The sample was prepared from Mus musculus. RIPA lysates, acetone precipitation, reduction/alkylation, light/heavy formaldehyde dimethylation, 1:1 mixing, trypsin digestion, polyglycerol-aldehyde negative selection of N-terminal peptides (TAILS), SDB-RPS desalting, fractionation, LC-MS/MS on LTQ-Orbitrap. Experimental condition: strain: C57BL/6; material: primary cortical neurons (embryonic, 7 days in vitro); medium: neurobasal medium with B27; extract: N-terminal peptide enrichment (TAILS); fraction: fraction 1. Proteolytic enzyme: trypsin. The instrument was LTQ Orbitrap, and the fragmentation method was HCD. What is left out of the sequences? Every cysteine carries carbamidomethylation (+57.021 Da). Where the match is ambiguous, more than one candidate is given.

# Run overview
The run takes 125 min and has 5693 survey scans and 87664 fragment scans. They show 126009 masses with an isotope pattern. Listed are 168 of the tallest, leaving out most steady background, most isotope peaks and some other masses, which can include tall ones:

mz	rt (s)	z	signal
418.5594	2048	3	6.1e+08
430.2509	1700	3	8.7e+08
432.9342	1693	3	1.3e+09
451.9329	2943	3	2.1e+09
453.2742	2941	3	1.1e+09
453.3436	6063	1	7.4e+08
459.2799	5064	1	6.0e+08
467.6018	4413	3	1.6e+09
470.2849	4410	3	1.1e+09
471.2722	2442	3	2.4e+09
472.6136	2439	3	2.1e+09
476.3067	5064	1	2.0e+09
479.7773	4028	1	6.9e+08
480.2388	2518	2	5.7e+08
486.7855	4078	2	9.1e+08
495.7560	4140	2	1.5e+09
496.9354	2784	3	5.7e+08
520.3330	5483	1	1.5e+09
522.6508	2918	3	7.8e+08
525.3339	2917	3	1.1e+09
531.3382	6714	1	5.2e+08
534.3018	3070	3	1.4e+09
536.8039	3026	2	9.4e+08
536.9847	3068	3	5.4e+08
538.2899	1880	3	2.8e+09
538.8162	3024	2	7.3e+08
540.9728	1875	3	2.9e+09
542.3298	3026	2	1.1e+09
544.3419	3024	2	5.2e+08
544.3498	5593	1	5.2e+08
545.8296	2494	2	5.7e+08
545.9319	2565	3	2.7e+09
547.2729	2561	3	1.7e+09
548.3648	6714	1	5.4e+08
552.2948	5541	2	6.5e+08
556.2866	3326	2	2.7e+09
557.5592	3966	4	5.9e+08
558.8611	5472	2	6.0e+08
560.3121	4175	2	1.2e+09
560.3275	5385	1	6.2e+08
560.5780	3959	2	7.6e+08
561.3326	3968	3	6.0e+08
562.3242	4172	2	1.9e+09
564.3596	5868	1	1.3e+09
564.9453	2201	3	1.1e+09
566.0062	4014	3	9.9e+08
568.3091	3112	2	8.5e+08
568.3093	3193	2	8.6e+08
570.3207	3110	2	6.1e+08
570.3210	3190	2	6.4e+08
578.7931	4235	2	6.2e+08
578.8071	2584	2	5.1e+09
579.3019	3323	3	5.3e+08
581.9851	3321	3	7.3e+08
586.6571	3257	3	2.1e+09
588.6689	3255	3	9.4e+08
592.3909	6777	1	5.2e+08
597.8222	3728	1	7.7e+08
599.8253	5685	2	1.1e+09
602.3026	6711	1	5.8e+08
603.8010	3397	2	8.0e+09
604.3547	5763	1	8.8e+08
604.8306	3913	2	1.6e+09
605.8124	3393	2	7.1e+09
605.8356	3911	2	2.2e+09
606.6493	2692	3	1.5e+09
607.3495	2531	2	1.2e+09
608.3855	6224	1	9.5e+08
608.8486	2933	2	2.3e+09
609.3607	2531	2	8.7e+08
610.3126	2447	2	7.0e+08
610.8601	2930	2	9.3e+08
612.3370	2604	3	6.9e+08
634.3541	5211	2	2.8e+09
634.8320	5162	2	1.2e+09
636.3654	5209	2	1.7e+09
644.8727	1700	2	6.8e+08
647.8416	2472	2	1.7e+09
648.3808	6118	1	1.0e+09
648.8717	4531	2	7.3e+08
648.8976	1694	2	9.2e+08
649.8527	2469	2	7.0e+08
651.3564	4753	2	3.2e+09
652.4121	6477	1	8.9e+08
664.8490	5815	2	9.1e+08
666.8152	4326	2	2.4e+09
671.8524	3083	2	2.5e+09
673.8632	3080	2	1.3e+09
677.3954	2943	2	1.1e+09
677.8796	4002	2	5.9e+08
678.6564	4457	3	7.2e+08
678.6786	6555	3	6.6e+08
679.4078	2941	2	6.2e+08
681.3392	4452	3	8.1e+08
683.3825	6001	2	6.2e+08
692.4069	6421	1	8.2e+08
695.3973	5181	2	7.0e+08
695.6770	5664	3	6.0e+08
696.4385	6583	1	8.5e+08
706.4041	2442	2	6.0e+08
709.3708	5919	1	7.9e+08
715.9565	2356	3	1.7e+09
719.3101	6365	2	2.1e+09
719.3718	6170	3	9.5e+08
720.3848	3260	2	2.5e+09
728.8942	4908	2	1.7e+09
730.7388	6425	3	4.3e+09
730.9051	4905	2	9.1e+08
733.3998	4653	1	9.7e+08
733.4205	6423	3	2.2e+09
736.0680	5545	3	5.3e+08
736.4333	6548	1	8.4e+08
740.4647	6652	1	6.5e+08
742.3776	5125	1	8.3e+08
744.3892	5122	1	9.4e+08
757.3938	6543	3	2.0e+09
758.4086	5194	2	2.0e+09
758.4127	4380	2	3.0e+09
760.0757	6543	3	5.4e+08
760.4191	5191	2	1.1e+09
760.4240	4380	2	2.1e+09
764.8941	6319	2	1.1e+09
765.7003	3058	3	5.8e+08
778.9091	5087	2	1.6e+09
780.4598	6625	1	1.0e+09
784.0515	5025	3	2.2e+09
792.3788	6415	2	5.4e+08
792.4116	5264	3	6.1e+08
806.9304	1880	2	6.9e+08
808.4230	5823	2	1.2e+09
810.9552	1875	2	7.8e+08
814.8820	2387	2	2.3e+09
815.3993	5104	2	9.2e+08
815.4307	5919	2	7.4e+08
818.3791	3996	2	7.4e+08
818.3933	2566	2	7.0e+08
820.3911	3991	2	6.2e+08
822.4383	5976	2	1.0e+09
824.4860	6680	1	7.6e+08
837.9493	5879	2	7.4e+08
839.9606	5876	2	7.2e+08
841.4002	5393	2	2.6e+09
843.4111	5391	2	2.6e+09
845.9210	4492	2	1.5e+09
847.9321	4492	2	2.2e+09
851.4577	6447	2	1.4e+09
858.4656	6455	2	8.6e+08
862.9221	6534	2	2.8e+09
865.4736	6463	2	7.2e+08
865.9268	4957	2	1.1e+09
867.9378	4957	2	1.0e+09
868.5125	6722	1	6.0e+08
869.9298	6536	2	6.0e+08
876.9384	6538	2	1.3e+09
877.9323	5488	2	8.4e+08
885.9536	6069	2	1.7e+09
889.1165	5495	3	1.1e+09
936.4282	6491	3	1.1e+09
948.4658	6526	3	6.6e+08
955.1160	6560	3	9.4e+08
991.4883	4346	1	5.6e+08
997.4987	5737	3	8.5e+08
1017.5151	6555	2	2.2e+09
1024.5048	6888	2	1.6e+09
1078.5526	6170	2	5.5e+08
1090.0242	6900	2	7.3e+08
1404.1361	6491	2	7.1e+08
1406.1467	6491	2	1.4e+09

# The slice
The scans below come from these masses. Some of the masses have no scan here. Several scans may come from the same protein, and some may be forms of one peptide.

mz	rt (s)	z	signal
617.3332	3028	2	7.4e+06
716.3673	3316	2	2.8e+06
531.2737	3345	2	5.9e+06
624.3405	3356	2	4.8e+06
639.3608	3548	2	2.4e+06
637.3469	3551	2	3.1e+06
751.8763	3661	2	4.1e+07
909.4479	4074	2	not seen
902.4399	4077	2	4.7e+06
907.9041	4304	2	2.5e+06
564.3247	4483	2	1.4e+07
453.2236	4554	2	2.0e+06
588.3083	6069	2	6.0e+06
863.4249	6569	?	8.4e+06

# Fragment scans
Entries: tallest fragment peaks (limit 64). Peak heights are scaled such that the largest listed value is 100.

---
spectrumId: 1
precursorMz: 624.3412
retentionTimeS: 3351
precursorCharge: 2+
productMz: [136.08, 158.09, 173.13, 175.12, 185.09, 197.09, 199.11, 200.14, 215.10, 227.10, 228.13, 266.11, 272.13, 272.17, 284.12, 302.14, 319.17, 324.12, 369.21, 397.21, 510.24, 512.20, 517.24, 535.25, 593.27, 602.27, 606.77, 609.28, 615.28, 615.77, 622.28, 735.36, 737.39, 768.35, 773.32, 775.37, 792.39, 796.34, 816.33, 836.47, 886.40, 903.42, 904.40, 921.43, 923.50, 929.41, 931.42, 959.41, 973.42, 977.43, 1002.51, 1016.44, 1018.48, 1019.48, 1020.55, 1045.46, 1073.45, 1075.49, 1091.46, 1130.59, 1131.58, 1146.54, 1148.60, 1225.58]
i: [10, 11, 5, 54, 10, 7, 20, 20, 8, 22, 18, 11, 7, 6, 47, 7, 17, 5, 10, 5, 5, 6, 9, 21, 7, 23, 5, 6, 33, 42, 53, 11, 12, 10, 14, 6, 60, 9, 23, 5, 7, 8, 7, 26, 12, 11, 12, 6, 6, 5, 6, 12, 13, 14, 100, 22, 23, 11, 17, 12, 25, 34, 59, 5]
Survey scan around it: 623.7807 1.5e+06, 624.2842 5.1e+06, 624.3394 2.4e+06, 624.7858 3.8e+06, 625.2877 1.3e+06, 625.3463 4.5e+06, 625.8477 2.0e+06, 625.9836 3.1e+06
First choice: [+28.0313]-AQPSVSLGAAYR (prob. 90%)
Protein: RNA-binding protein 14 (Rbm14, Q8C2Q3)
Peak annotations:
  136.08 imm. Y
  158.09 y1-NH3
  175.12 y1
  200.14 a2
  228.13 b2
  737.39 y7
  836.47 y8
  923.50 y9
  1020.55 y10
  1130.59 y11-H2O
  1131.58 y11-NH3
  1148.60 y11

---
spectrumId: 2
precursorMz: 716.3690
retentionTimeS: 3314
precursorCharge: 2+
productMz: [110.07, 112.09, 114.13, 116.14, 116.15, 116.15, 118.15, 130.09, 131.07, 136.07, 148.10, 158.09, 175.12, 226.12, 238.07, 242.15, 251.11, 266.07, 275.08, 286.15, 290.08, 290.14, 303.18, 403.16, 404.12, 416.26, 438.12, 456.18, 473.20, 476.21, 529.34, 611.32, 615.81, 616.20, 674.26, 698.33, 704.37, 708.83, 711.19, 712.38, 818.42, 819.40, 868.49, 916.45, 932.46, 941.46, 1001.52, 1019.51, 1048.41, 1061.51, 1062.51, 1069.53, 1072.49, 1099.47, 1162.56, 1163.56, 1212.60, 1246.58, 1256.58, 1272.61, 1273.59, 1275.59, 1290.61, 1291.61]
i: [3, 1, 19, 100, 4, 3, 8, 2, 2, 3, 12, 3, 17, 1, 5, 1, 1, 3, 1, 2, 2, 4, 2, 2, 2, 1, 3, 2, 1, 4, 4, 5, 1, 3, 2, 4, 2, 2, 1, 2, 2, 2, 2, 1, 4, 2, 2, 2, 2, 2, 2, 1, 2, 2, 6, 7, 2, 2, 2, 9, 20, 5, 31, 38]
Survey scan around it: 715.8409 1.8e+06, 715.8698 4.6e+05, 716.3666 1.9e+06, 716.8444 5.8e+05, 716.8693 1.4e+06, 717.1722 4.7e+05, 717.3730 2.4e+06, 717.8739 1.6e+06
First choice: [+28.0313]-LQTENCELLQR (prob. 90%)
Protein: General vesicular transport factor p115 (Uso1, Q9Z1Z0)
Peak annotations:
  112.09 imm. R-NH3
  114.13 a1
  158.09 y1-NH3
  175.12 y1
  286.15 y2-NH3
  303.18 y2
  403.16 CEL internal
  404.12 ENC internal
  416.26 y3
  473.20 QTEN internal
  529.34 y4
  818.42 y6
  932.46 y7
  1061.51 y8
  1062.51 y8 isotope
  1162.56 y9
  1163.56 y9 isotope
  1272.61 y10-H2O
  1273.59 y10-NH3
  1290.61 y10
  1291.61 y10 isotope

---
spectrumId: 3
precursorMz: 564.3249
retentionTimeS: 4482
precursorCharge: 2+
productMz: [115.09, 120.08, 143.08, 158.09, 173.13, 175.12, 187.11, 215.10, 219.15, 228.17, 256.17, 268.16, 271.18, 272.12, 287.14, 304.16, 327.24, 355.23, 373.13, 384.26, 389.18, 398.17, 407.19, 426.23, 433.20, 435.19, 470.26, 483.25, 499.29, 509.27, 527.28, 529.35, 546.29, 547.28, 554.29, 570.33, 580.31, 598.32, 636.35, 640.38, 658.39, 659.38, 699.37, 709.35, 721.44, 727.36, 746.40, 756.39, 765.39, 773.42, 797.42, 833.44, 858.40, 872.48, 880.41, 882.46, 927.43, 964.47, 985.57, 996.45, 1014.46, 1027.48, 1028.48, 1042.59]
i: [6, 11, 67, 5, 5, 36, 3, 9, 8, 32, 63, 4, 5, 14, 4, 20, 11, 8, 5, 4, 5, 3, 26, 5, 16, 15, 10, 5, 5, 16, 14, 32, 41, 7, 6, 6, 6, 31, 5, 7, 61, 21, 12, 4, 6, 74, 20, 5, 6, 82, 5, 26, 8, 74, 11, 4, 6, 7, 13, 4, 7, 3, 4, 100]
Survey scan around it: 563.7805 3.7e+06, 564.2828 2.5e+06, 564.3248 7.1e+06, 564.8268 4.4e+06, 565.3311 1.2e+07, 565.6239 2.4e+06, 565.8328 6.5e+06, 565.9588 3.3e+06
First choice: [+28.0313]-GGIVDEGALLR (prob. 90%)
Protein: D-3-phosphoglycerate dehydrogenase (Phgdh, Q61753)
Peak annotations:
  115.09 a2
  143.08 b2
  158.09 y1-NH3
  175.12 y1
  187.11 VD-CO internal
  215.10 VD internal
  228.17 a3
  256.17 b3
  271.18 y2-NH3
  327.24 a4
  355.23 b4
  373.13 DEGA internal
  384.26 y3-NH3
  470.26 b5
  529.35 y5
  640.38 y6-H2O
  658.39 y6
  699.37 a8
  709.35 b8-H2O
  727.36 b8
  756.39 y7-NH3
  773.42 y7
  872.48 y8
  985.57 y9
  1042.59 y10

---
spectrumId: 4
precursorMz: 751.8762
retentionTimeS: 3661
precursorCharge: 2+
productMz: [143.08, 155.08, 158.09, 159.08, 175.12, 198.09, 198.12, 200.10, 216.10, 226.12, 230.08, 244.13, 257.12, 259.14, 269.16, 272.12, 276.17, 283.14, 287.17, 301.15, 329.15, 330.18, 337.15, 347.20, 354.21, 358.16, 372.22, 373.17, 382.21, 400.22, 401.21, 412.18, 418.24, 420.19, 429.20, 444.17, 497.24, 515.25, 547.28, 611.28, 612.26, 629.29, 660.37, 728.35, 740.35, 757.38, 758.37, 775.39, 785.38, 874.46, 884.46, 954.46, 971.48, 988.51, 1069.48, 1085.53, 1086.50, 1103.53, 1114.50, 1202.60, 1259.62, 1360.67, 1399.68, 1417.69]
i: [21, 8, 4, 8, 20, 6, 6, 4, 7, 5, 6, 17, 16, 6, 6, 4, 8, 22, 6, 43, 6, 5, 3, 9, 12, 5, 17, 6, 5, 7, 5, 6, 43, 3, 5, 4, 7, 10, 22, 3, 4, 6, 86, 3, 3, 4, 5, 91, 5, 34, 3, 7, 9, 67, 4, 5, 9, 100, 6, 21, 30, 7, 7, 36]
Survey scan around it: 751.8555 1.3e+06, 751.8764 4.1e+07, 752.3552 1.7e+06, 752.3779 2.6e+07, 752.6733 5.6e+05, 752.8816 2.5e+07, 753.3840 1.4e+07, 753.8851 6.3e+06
First choice: unidentified

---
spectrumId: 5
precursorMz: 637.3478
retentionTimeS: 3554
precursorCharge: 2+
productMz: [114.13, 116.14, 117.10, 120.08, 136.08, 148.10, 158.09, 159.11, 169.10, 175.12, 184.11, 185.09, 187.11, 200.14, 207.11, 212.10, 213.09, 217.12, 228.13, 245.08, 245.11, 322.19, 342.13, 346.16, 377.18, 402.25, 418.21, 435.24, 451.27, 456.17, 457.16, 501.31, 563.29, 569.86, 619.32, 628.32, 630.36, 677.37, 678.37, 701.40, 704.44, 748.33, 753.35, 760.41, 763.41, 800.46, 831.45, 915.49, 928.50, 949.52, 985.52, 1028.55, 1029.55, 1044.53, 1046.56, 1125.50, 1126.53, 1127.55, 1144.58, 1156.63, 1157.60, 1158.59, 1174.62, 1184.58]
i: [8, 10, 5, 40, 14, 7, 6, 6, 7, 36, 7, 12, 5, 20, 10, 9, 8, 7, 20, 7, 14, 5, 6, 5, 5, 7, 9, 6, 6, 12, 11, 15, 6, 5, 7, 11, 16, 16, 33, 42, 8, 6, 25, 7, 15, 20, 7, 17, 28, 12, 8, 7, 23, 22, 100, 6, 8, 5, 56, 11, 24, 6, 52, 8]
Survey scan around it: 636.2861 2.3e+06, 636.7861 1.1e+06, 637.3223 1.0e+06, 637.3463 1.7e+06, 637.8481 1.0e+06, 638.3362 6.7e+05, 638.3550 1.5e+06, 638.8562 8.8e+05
First choice: [+28.0313]-AQPSVSLGAPYR (prob. 90%)
Protein: RNA-binding protein 14 (Rbm14, Q8C2Q3)
Peak annotations:
  136.08 imm. Y
  158.09 y1-NH3
  175.12 y1
  200.14 a2
  228.13 b2
  418.21 y3-NH3
  435.24 y3
  563.29 y5
  763.41 y7
  949.52 y9
  1028.55 y10-H2O
  1046.56 y10
  1157.60 y11-NH3
  1174.62 y11

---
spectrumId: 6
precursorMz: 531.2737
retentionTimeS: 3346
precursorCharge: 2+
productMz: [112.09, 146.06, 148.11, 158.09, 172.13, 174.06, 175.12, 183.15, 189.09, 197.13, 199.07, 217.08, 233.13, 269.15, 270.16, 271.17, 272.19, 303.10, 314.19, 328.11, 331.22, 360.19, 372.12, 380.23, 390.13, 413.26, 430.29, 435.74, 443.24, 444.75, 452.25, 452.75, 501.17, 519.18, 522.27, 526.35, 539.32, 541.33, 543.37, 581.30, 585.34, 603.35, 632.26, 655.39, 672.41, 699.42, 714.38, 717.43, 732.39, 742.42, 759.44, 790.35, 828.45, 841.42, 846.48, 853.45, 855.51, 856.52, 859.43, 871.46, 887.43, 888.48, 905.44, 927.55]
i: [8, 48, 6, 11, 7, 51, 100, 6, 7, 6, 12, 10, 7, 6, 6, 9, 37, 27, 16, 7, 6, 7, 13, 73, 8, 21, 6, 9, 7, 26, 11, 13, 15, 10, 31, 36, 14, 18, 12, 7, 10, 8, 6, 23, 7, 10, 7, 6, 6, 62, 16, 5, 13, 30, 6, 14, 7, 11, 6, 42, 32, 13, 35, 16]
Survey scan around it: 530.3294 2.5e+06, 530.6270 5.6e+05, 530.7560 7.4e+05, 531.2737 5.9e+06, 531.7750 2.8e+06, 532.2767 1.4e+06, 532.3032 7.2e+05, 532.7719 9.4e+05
First choice: [+42.0106]-MESELVRR (prob. 99%)
Protein: Origin recognition complex subunit 6 (Orc6, Q9WUJ8)
Peak annotations:
  112.09 imm. R-NH3
  146.06 a1
  158.09 y1-NH3
  174.06 b1
  175.12 y1
  189.09 ES-CO internal
  199.07 ES-H2O internal
  217.08 ES internal
  272.19 y4++
  303.10 b2
  314.19 y2-NH3
  331.22 y2
  372.12 b3-H2O
  380.23 y6++
  390.13 b3
  413.26 y3-NH3
  430.29 y3
  435.74 y7-H2O++
  444.75 y7++
  501.17 b4-H2O
  519.18 b4
  522.27 parent-H2O++
  526.35 y4-NH3
  543.37 y4
  632.26 b5
  655.39 y5-NH3
  672.41 y5
  742.42 y6-NH3
  759.44 y6
  859.43 a7
  871.46 y7-NH3
  887.43 b7
  888.48 y7

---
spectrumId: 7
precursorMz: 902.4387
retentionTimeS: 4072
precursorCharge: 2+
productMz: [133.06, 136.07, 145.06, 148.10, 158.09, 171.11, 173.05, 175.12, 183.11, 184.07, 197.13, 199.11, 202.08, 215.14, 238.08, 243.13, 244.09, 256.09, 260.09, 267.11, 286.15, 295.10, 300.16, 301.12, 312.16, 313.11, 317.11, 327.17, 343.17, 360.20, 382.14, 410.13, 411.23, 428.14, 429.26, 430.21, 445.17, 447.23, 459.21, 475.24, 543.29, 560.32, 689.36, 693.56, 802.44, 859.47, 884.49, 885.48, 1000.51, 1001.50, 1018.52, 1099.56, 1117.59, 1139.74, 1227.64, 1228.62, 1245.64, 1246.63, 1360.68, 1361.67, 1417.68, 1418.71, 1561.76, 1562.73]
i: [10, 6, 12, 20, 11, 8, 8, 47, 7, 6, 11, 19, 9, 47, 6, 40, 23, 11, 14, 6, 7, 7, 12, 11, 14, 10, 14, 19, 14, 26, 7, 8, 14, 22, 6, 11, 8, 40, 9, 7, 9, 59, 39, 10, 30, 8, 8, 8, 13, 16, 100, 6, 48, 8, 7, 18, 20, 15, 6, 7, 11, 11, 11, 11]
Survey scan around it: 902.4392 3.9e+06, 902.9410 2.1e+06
First choice: IEGSGDQVDTLELSGGAR (prob. 99%)
Protein: Dynamin-2 (Dnm2, P39054)
Peak annotations:
  145.06 GS internal
  158.09 y1-NH3
  173.05 GD internal
  175.12 y1
  184.07 GSG-H2O internal
  202.08 GSG internal
  215.14 a2
  243.13 b2
  244.09 DQ internal
  260.09 SGD internal
  286.15 y3-NH3
  300.16 b3
  301.12 GDQ internal
  317.11 GSGD internal
  360.20 y4
  430.21 y5-NH3
  447.23 y5
  459.21 DTLE internal
  543.29 y6-NH3
  560.32 y6
  689.36 y7
  802.44 y8
  885.48 y9-H2O
  1000.51 y10-H2O
  1018.52 y10
  1117.59 y11
  1227.64 y12-H2O
  1228.62 y12-NH3
  1245.64 y12
  1360.68 y13
  1417.68 y14

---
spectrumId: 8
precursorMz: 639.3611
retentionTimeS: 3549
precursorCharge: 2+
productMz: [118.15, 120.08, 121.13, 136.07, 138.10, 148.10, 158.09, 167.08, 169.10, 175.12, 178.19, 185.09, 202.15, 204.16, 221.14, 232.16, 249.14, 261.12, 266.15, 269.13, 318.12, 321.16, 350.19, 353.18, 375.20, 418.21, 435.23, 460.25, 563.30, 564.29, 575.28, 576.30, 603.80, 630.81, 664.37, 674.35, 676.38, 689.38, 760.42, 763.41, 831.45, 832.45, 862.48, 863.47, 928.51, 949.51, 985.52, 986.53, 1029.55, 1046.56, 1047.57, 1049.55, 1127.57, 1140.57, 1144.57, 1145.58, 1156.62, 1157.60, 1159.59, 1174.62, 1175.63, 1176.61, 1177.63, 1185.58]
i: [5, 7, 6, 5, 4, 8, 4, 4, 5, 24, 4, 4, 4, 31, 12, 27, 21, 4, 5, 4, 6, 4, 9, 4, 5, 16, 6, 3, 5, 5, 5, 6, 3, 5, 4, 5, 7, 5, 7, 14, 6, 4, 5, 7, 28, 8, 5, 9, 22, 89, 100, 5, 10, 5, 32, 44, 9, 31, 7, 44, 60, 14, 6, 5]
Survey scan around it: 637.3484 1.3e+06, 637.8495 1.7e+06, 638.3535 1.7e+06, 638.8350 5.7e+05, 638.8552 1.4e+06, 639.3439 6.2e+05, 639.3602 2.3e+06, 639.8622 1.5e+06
Compared with scan 5, this peptide measures about 4.03 Da heavier. Shared peaks include that scan's y1, y3, y5, y7, y9, y10 and y11. Moved by the same mass: scan 5's b2 to 232.16.
First choice: [+32.0564]-AQPSVSLGAPYR (prob. 90%)
Protein: RNA-binding protein 14 (Rbm14, Q8C2Q3)
Peak annotations:
  136.07 imm. Y
  158.09 y1-NH3
  167.08 PS-H2O internal
  169.10 AP internal
  175.12 y1
  185.09 PS internal
  204.16 a2
  232.16 b2
  261.12 PY internal
  321.16 y2-NH3
  418.21 y3-NH3
  435.23 y3
  563.30 y5
  676.38 y6
  763.41 y7
  862.48 y8
  949.51 y9
  1046.56 y10
  1047.57 y10 isotope
  1156.62 y11-H2O
  1157.60 y11-NH3
  1174.62 y11
  1175.63 y11 isotope

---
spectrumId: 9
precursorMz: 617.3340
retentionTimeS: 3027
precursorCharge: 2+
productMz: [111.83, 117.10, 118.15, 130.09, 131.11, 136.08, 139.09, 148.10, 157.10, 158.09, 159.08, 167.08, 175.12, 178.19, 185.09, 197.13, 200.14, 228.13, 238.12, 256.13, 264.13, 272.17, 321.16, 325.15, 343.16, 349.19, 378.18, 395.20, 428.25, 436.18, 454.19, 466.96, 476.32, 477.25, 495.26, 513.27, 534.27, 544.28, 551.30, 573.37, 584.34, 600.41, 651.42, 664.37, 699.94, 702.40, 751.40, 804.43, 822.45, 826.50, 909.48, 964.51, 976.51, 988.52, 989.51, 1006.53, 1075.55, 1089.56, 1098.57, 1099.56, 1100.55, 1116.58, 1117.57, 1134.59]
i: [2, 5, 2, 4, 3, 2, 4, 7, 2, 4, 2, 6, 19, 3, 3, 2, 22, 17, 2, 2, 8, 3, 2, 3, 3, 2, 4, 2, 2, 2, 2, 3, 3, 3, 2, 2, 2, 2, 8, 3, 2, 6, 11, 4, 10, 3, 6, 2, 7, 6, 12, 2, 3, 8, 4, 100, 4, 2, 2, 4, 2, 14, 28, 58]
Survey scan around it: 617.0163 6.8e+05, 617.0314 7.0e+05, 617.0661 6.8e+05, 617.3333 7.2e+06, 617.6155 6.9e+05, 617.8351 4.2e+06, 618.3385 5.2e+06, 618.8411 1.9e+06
First choice: [+28.0313]-AQPSASLGVGYR (prob. 90%)
Protein: RNA-binding protein 14 (Rbm14, Q8C2Q3)
Peak annotations:
  136.08 imm. Y
  157.10 GV internal
  158.09 y1-NH3
  159.08 SA internal
  167.08 PS-H2O internal
  175.12 y1
  185.09 PS internal
  200.14 a2
  228.13 b2
  238.12 PSA-H2O internal
  256.13 PSA internal
  321.16 y2-NH3
  343.16 PSAS internal
  378.18 y3-NH3
  395.20 y3
  477.25 y4-NH3
  495.26 y10-NH3++
  513.27 PSASLG internal
  534.27 y5-NH3
  551.30 y5
  664.37 y6
  751.40 y7
  804.43 y8-H2O
  822.45 y8
  909.48 y9
  988.52 y10-H2O
  989.51 y10-NH3
  1006.53 y10
  1116.58 y11-H2O
  1117.57 y11-NH3
  1134.59 y11

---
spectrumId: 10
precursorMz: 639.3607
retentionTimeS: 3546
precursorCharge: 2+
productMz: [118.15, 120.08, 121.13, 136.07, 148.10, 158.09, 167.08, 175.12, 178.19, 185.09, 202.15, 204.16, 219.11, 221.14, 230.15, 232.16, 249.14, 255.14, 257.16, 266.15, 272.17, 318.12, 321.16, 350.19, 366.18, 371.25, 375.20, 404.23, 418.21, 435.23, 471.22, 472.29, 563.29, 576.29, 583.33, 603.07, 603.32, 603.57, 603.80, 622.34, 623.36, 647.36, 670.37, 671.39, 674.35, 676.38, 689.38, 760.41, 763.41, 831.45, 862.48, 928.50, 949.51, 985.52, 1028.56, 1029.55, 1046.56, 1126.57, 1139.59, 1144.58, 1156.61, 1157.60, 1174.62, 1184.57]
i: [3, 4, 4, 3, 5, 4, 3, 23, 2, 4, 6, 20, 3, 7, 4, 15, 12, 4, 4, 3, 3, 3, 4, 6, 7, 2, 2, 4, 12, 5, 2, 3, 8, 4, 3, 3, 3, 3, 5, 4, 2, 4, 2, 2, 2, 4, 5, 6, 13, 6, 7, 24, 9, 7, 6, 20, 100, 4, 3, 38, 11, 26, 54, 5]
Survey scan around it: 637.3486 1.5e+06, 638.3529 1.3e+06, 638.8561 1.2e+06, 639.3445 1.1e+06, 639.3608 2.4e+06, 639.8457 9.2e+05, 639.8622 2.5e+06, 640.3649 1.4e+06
Same precursor as scan 8 and at about the same time. The peaks in common include scan 8's y3, y5, y6, y7, y8, y9, y10 and y11.
First choice: [+32.0564]-AQPSVSLGAPYR (prob. 90%)
Protein: RNA-binding protein 14 (Rbm14, Q8C2Q3)
Peak annotations:
  136.07 imm. Y
  158.09 y1-NH3
  167.08 PS-H2O internal
  175.12 y1
  185.09 PS internal
  204.16 a2
  232.16 b2
  321.16 y2-NH3
  418.21 y3-NH3
  435.23 y3
  563.29 y5
  676.38 y6
  763.41 y7
  862.48 y8
  949.51 y9
  1028.56 y10-H2O
  1046.56 y10
  1156.61 y11-H2O
  1157.60 y11-NH3
  1174.62 y11

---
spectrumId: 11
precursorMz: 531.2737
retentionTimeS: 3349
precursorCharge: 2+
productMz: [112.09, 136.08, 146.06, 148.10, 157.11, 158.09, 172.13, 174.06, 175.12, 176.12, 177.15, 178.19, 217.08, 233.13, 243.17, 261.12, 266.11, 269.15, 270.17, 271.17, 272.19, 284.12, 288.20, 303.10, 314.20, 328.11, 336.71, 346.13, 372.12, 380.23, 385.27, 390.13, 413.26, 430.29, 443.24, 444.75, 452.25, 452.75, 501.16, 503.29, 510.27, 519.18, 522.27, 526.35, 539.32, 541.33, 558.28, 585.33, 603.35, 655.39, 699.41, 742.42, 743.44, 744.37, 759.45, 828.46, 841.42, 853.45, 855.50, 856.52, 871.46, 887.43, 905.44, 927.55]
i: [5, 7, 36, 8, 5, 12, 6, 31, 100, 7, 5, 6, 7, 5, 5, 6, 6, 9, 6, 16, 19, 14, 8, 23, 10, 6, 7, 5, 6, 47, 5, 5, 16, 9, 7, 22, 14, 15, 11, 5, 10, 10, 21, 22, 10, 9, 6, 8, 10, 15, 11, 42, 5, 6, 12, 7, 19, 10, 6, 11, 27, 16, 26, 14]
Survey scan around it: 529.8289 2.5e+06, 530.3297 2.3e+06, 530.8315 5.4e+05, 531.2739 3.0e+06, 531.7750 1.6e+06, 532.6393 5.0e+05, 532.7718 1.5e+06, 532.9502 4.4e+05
Same precursor as scan 6 and at about the same time. Shared peaks include scan 6's b4, b7, y1, y3, y4++, y6, y6++ and y7++.
First choice: [+42.0106]-MESELVRR (prob. 99%)
Protein: Origin recognition complex subunit 6 (Orc6, Q9WUJ8)
Peak annotations:
  112.09 imm. R-NH3
  146.06 a1
  157.11 y1-H2O
  158.09 y1-NH3
  174.06 b1
  175.12 y1
  176.12 y1 isotope
  217.08 ES internal
  272.19 y4++
  303.10 b2
  314.20 y2-NH3
  336.71 y5++
  372.12 b3-H2O
  380.23 y6++
  390.13 b3
  413.26 y3-NH3
  430.29 y3
  444.75 y7++
  501.16 b4-H2O
  519.18 b4
  522.27 parent-H2O++
  526.35 y4-NH3
  655.39 y5-NH3
  742.42 y6-NH3
  759.45 y6
  871.46 y7-NH3
  887.43 b7

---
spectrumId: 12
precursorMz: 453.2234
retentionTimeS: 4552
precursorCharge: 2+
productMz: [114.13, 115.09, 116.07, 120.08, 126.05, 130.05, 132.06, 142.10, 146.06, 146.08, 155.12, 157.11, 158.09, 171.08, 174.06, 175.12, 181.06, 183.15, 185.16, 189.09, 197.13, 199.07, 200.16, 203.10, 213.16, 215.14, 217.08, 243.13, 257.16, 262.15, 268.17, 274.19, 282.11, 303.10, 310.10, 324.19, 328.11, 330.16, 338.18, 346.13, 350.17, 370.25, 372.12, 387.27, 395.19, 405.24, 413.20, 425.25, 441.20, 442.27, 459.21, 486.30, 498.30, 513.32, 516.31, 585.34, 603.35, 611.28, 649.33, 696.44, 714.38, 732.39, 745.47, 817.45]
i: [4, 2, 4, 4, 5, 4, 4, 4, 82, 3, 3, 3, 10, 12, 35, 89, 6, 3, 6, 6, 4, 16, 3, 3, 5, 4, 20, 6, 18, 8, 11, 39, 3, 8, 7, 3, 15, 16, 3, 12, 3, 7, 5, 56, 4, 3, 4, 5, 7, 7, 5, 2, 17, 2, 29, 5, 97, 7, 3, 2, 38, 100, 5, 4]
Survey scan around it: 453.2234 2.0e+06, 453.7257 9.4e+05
Relative to scan 6, the neutral mass is about 156.10 Da lighter. The peaks in common include scan 6's b1, b2 and y1. Shifted by that mass: that scan's y3 to 274.19 (y2 here), y4 to 387.27 (y3 here), y5 to 516.31 (y4 here), y6 to 603.35 (y5 here), y7 to 732.39 (y6 here).
First choice: [+42.0106]-MESELVR (prob. 99%)
Protein: Origin recognition complex subunit 6 (Orc6, Q9WUJ8)
Peak annotations:
  146.06 a1
  157.11 y1-H2O
  158.09 y1-NH3
  174.06 b1
  175.12 y1
  185.16 LV-CO internal
  189.09 ES-CO internal
  199.07 ES-H2O internal
  213.16 LV internal
  215.14 EL-CO internal
  217.08 ES internal
  243.13 EL internal
  257.16 y2-NH3
  274.19 y2
  303.10 b2
  328.11 ESE-H2O internal
  330.16 SEL internal
  346.13 ESE internal
  370.25 y3-NH3
  372.12 b3-H2O
  387.27 y3
  459.21 ESEL internal
  498.30 y4-H2O
  516.31 y4
  585.34 y5-H2O
  603.35 y5
  714.38 y6-H2O
  732.39 y6

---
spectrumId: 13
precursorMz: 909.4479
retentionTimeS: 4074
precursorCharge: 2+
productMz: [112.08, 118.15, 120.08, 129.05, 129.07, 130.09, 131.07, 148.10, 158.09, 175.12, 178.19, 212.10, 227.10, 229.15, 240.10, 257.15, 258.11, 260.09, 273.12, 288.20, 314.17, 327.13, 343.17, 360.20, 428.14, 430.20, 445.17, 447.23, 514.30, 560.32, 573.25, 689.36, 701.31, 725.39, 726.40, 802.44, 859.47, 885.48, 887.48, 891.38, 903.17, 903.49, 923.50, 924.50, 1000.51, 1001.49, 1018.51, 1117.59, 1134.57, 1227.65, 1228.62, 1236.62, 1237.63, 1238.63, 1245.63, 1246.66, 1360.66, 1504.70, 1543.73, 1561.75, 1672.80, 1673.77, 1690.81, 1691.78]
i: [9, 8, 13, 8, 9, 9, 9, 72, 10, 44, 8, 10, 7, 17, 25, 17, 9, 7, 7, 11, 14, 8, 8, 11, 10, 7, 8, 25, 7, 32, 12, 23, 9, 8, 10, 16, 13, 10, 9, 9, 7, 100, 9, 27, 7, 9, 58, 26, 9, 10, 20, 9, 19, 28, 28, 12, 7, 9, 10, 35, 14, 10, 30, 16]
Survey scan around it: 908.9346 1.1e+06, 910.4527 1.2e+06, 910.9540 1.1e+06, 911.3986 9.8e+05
Against scan 7, the neutral mass is about 14.02 Da heavier. Shared peaks include scan 7's y5, y6, y7, y8, y10, y11, y12 and y13. Moved by the same mass: that scan's b2 to 257.15, b3 to 314.17.
First choice: IE[+14.0157]GSGDQVDTLELSGGAR (prob. 85%); alternatively something else (prob. 15%)
Protein: Dynamin-2 (Dnm2, P39054)
Peak annotations:
  129.07 GA internal
  158.09 y1-NH3
  175.12 y1
  229.15 a2
  257.15 b2
  260.09 SGD internal
  273.12 SGGA internal
  314.17 b3
  343.17 y4-NH3
  360.20 y4
  430.20 y5-NH3
  447.23 y5
  560.32 y6
  573.25 b6
  689.36 y7
  701.31 b7
  802.44 y8
  885.48 y9-H2O
  903.49 y9
  1000.51 y10-H2O
  1001.49 y10-NH3
  1018.51 y10
  1117.59 y11
  1227.65 y12-H2O
  1228.62 y12-NH3
  1245.63 y12
  1360.66 y13
  1504.70 y15
  1543.73 y16-H2O
  1561.75 y16

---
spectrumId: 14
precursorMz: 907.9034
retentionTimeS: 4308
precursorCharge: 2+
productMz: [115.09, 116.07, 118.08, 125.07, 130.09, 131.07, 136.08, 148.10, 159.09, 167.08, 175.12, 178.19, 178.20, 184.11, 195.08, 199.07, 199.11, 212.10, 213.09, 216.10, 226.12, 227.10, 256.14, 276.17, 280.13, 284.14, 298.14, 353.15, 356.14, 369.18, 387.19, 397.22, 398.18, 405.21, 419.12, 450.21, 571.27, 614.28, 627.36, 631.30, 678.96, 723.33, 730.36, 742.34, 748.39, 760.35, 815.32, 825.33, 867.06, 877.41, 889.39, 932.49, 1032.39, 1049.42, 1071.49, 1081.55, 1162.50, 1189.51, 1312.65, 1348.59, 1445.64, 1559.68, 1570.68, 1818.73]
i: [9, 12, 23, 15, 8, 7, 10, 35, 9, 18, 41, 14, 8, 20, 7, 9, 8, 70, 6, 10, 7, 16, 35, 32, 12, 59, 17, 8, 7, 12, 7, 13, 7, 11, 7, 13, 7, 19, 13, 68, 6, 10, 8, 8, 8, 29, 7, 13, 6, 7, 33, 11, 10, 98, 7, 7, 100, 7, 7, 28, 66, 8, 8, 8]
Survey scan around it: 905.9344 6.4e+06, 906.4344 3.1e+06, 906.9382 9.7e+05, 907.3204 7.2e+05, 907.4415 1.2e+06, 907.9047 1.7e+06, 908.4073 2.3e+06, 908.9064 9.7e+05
First choice: GTPNPWLCEEPEETR (prob. 99%)
Protein: Syntaxin-8 (Stx8, O88983)
Peak annotations:
  159.09 imm. W
  175.12 y1
  184.11 PN-CO internal
  199.11 TP internal
  212.10 PN internal
  227.10 EP internal
  256.14 PW-CO internal
  276.17 y2
  284.14 PW internal
  353.15 b4-NH3
  356.14 EEP internal
  397.22 PWL internal
  398.18 NPW internal
  405.21 y3
  419.12 CEE internal
  614.28 y5-NH3
  631.30 y5
  723.33 y11++
  742.34 y6-H2O
  748.39 b7-H2O
  760.35 y6
  889.39 y7
  1032.39 y8-NH3
  1049.42 y8
  1162.50 y9
  1348.59 y10
  1445.64 y11
  1559.68 y12

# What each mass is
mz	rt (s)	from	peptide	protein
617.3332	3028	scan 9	[+28.0313]-AQPSASLGVGYR	Rbm14
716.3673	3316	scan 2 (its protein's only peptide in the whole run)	[+28.0313]-LQTENCELLQR	Uso1 (rests on one peptide)
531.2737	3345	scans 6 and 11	[+42.0106]-MESELVRR	Orc6
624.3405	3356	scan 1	[+28.0313]-AQPSVSLGAAYR	Rbm14
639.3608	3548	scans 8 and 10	[+32.0564]-AQPSVSLGAPYR	Rbm14
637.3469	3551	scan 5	[+28.0313]-AQPSVSLGAPYR	Rbm14
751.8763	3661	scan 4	no label	-
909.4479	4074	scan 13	IE[+14.0157]GSGDQVDTLELSGGAR	Dnm2
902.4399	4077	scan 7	IEGSGDQVDTLELSGGAR	Dnm2
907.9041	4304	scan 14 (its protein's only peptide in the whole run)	GTPNPWLCEEPEETR	Stx8 (rests on one peptide)
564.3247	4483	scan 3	[+28.0313]-GGIVDEGALLR	Phgdh
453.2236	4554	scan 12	[+42.0106]-MESELVR	Orc6
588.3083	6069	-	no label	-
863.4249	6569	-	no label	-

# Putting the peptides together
- Scans 1, 5, 8, 9 and 10: 3 peptides of RNA-binding protein 14 (Rbm14, Q8C2Q3). These scans cover residues 239-262 and 275-286 of its 669 residues.
- Scans 6, 11 and 12: 2 peptides of Origin recognition complex subunit 6 (Orc6, Q9WUJ8). These scans cover residues 1-8 of its 262 residues.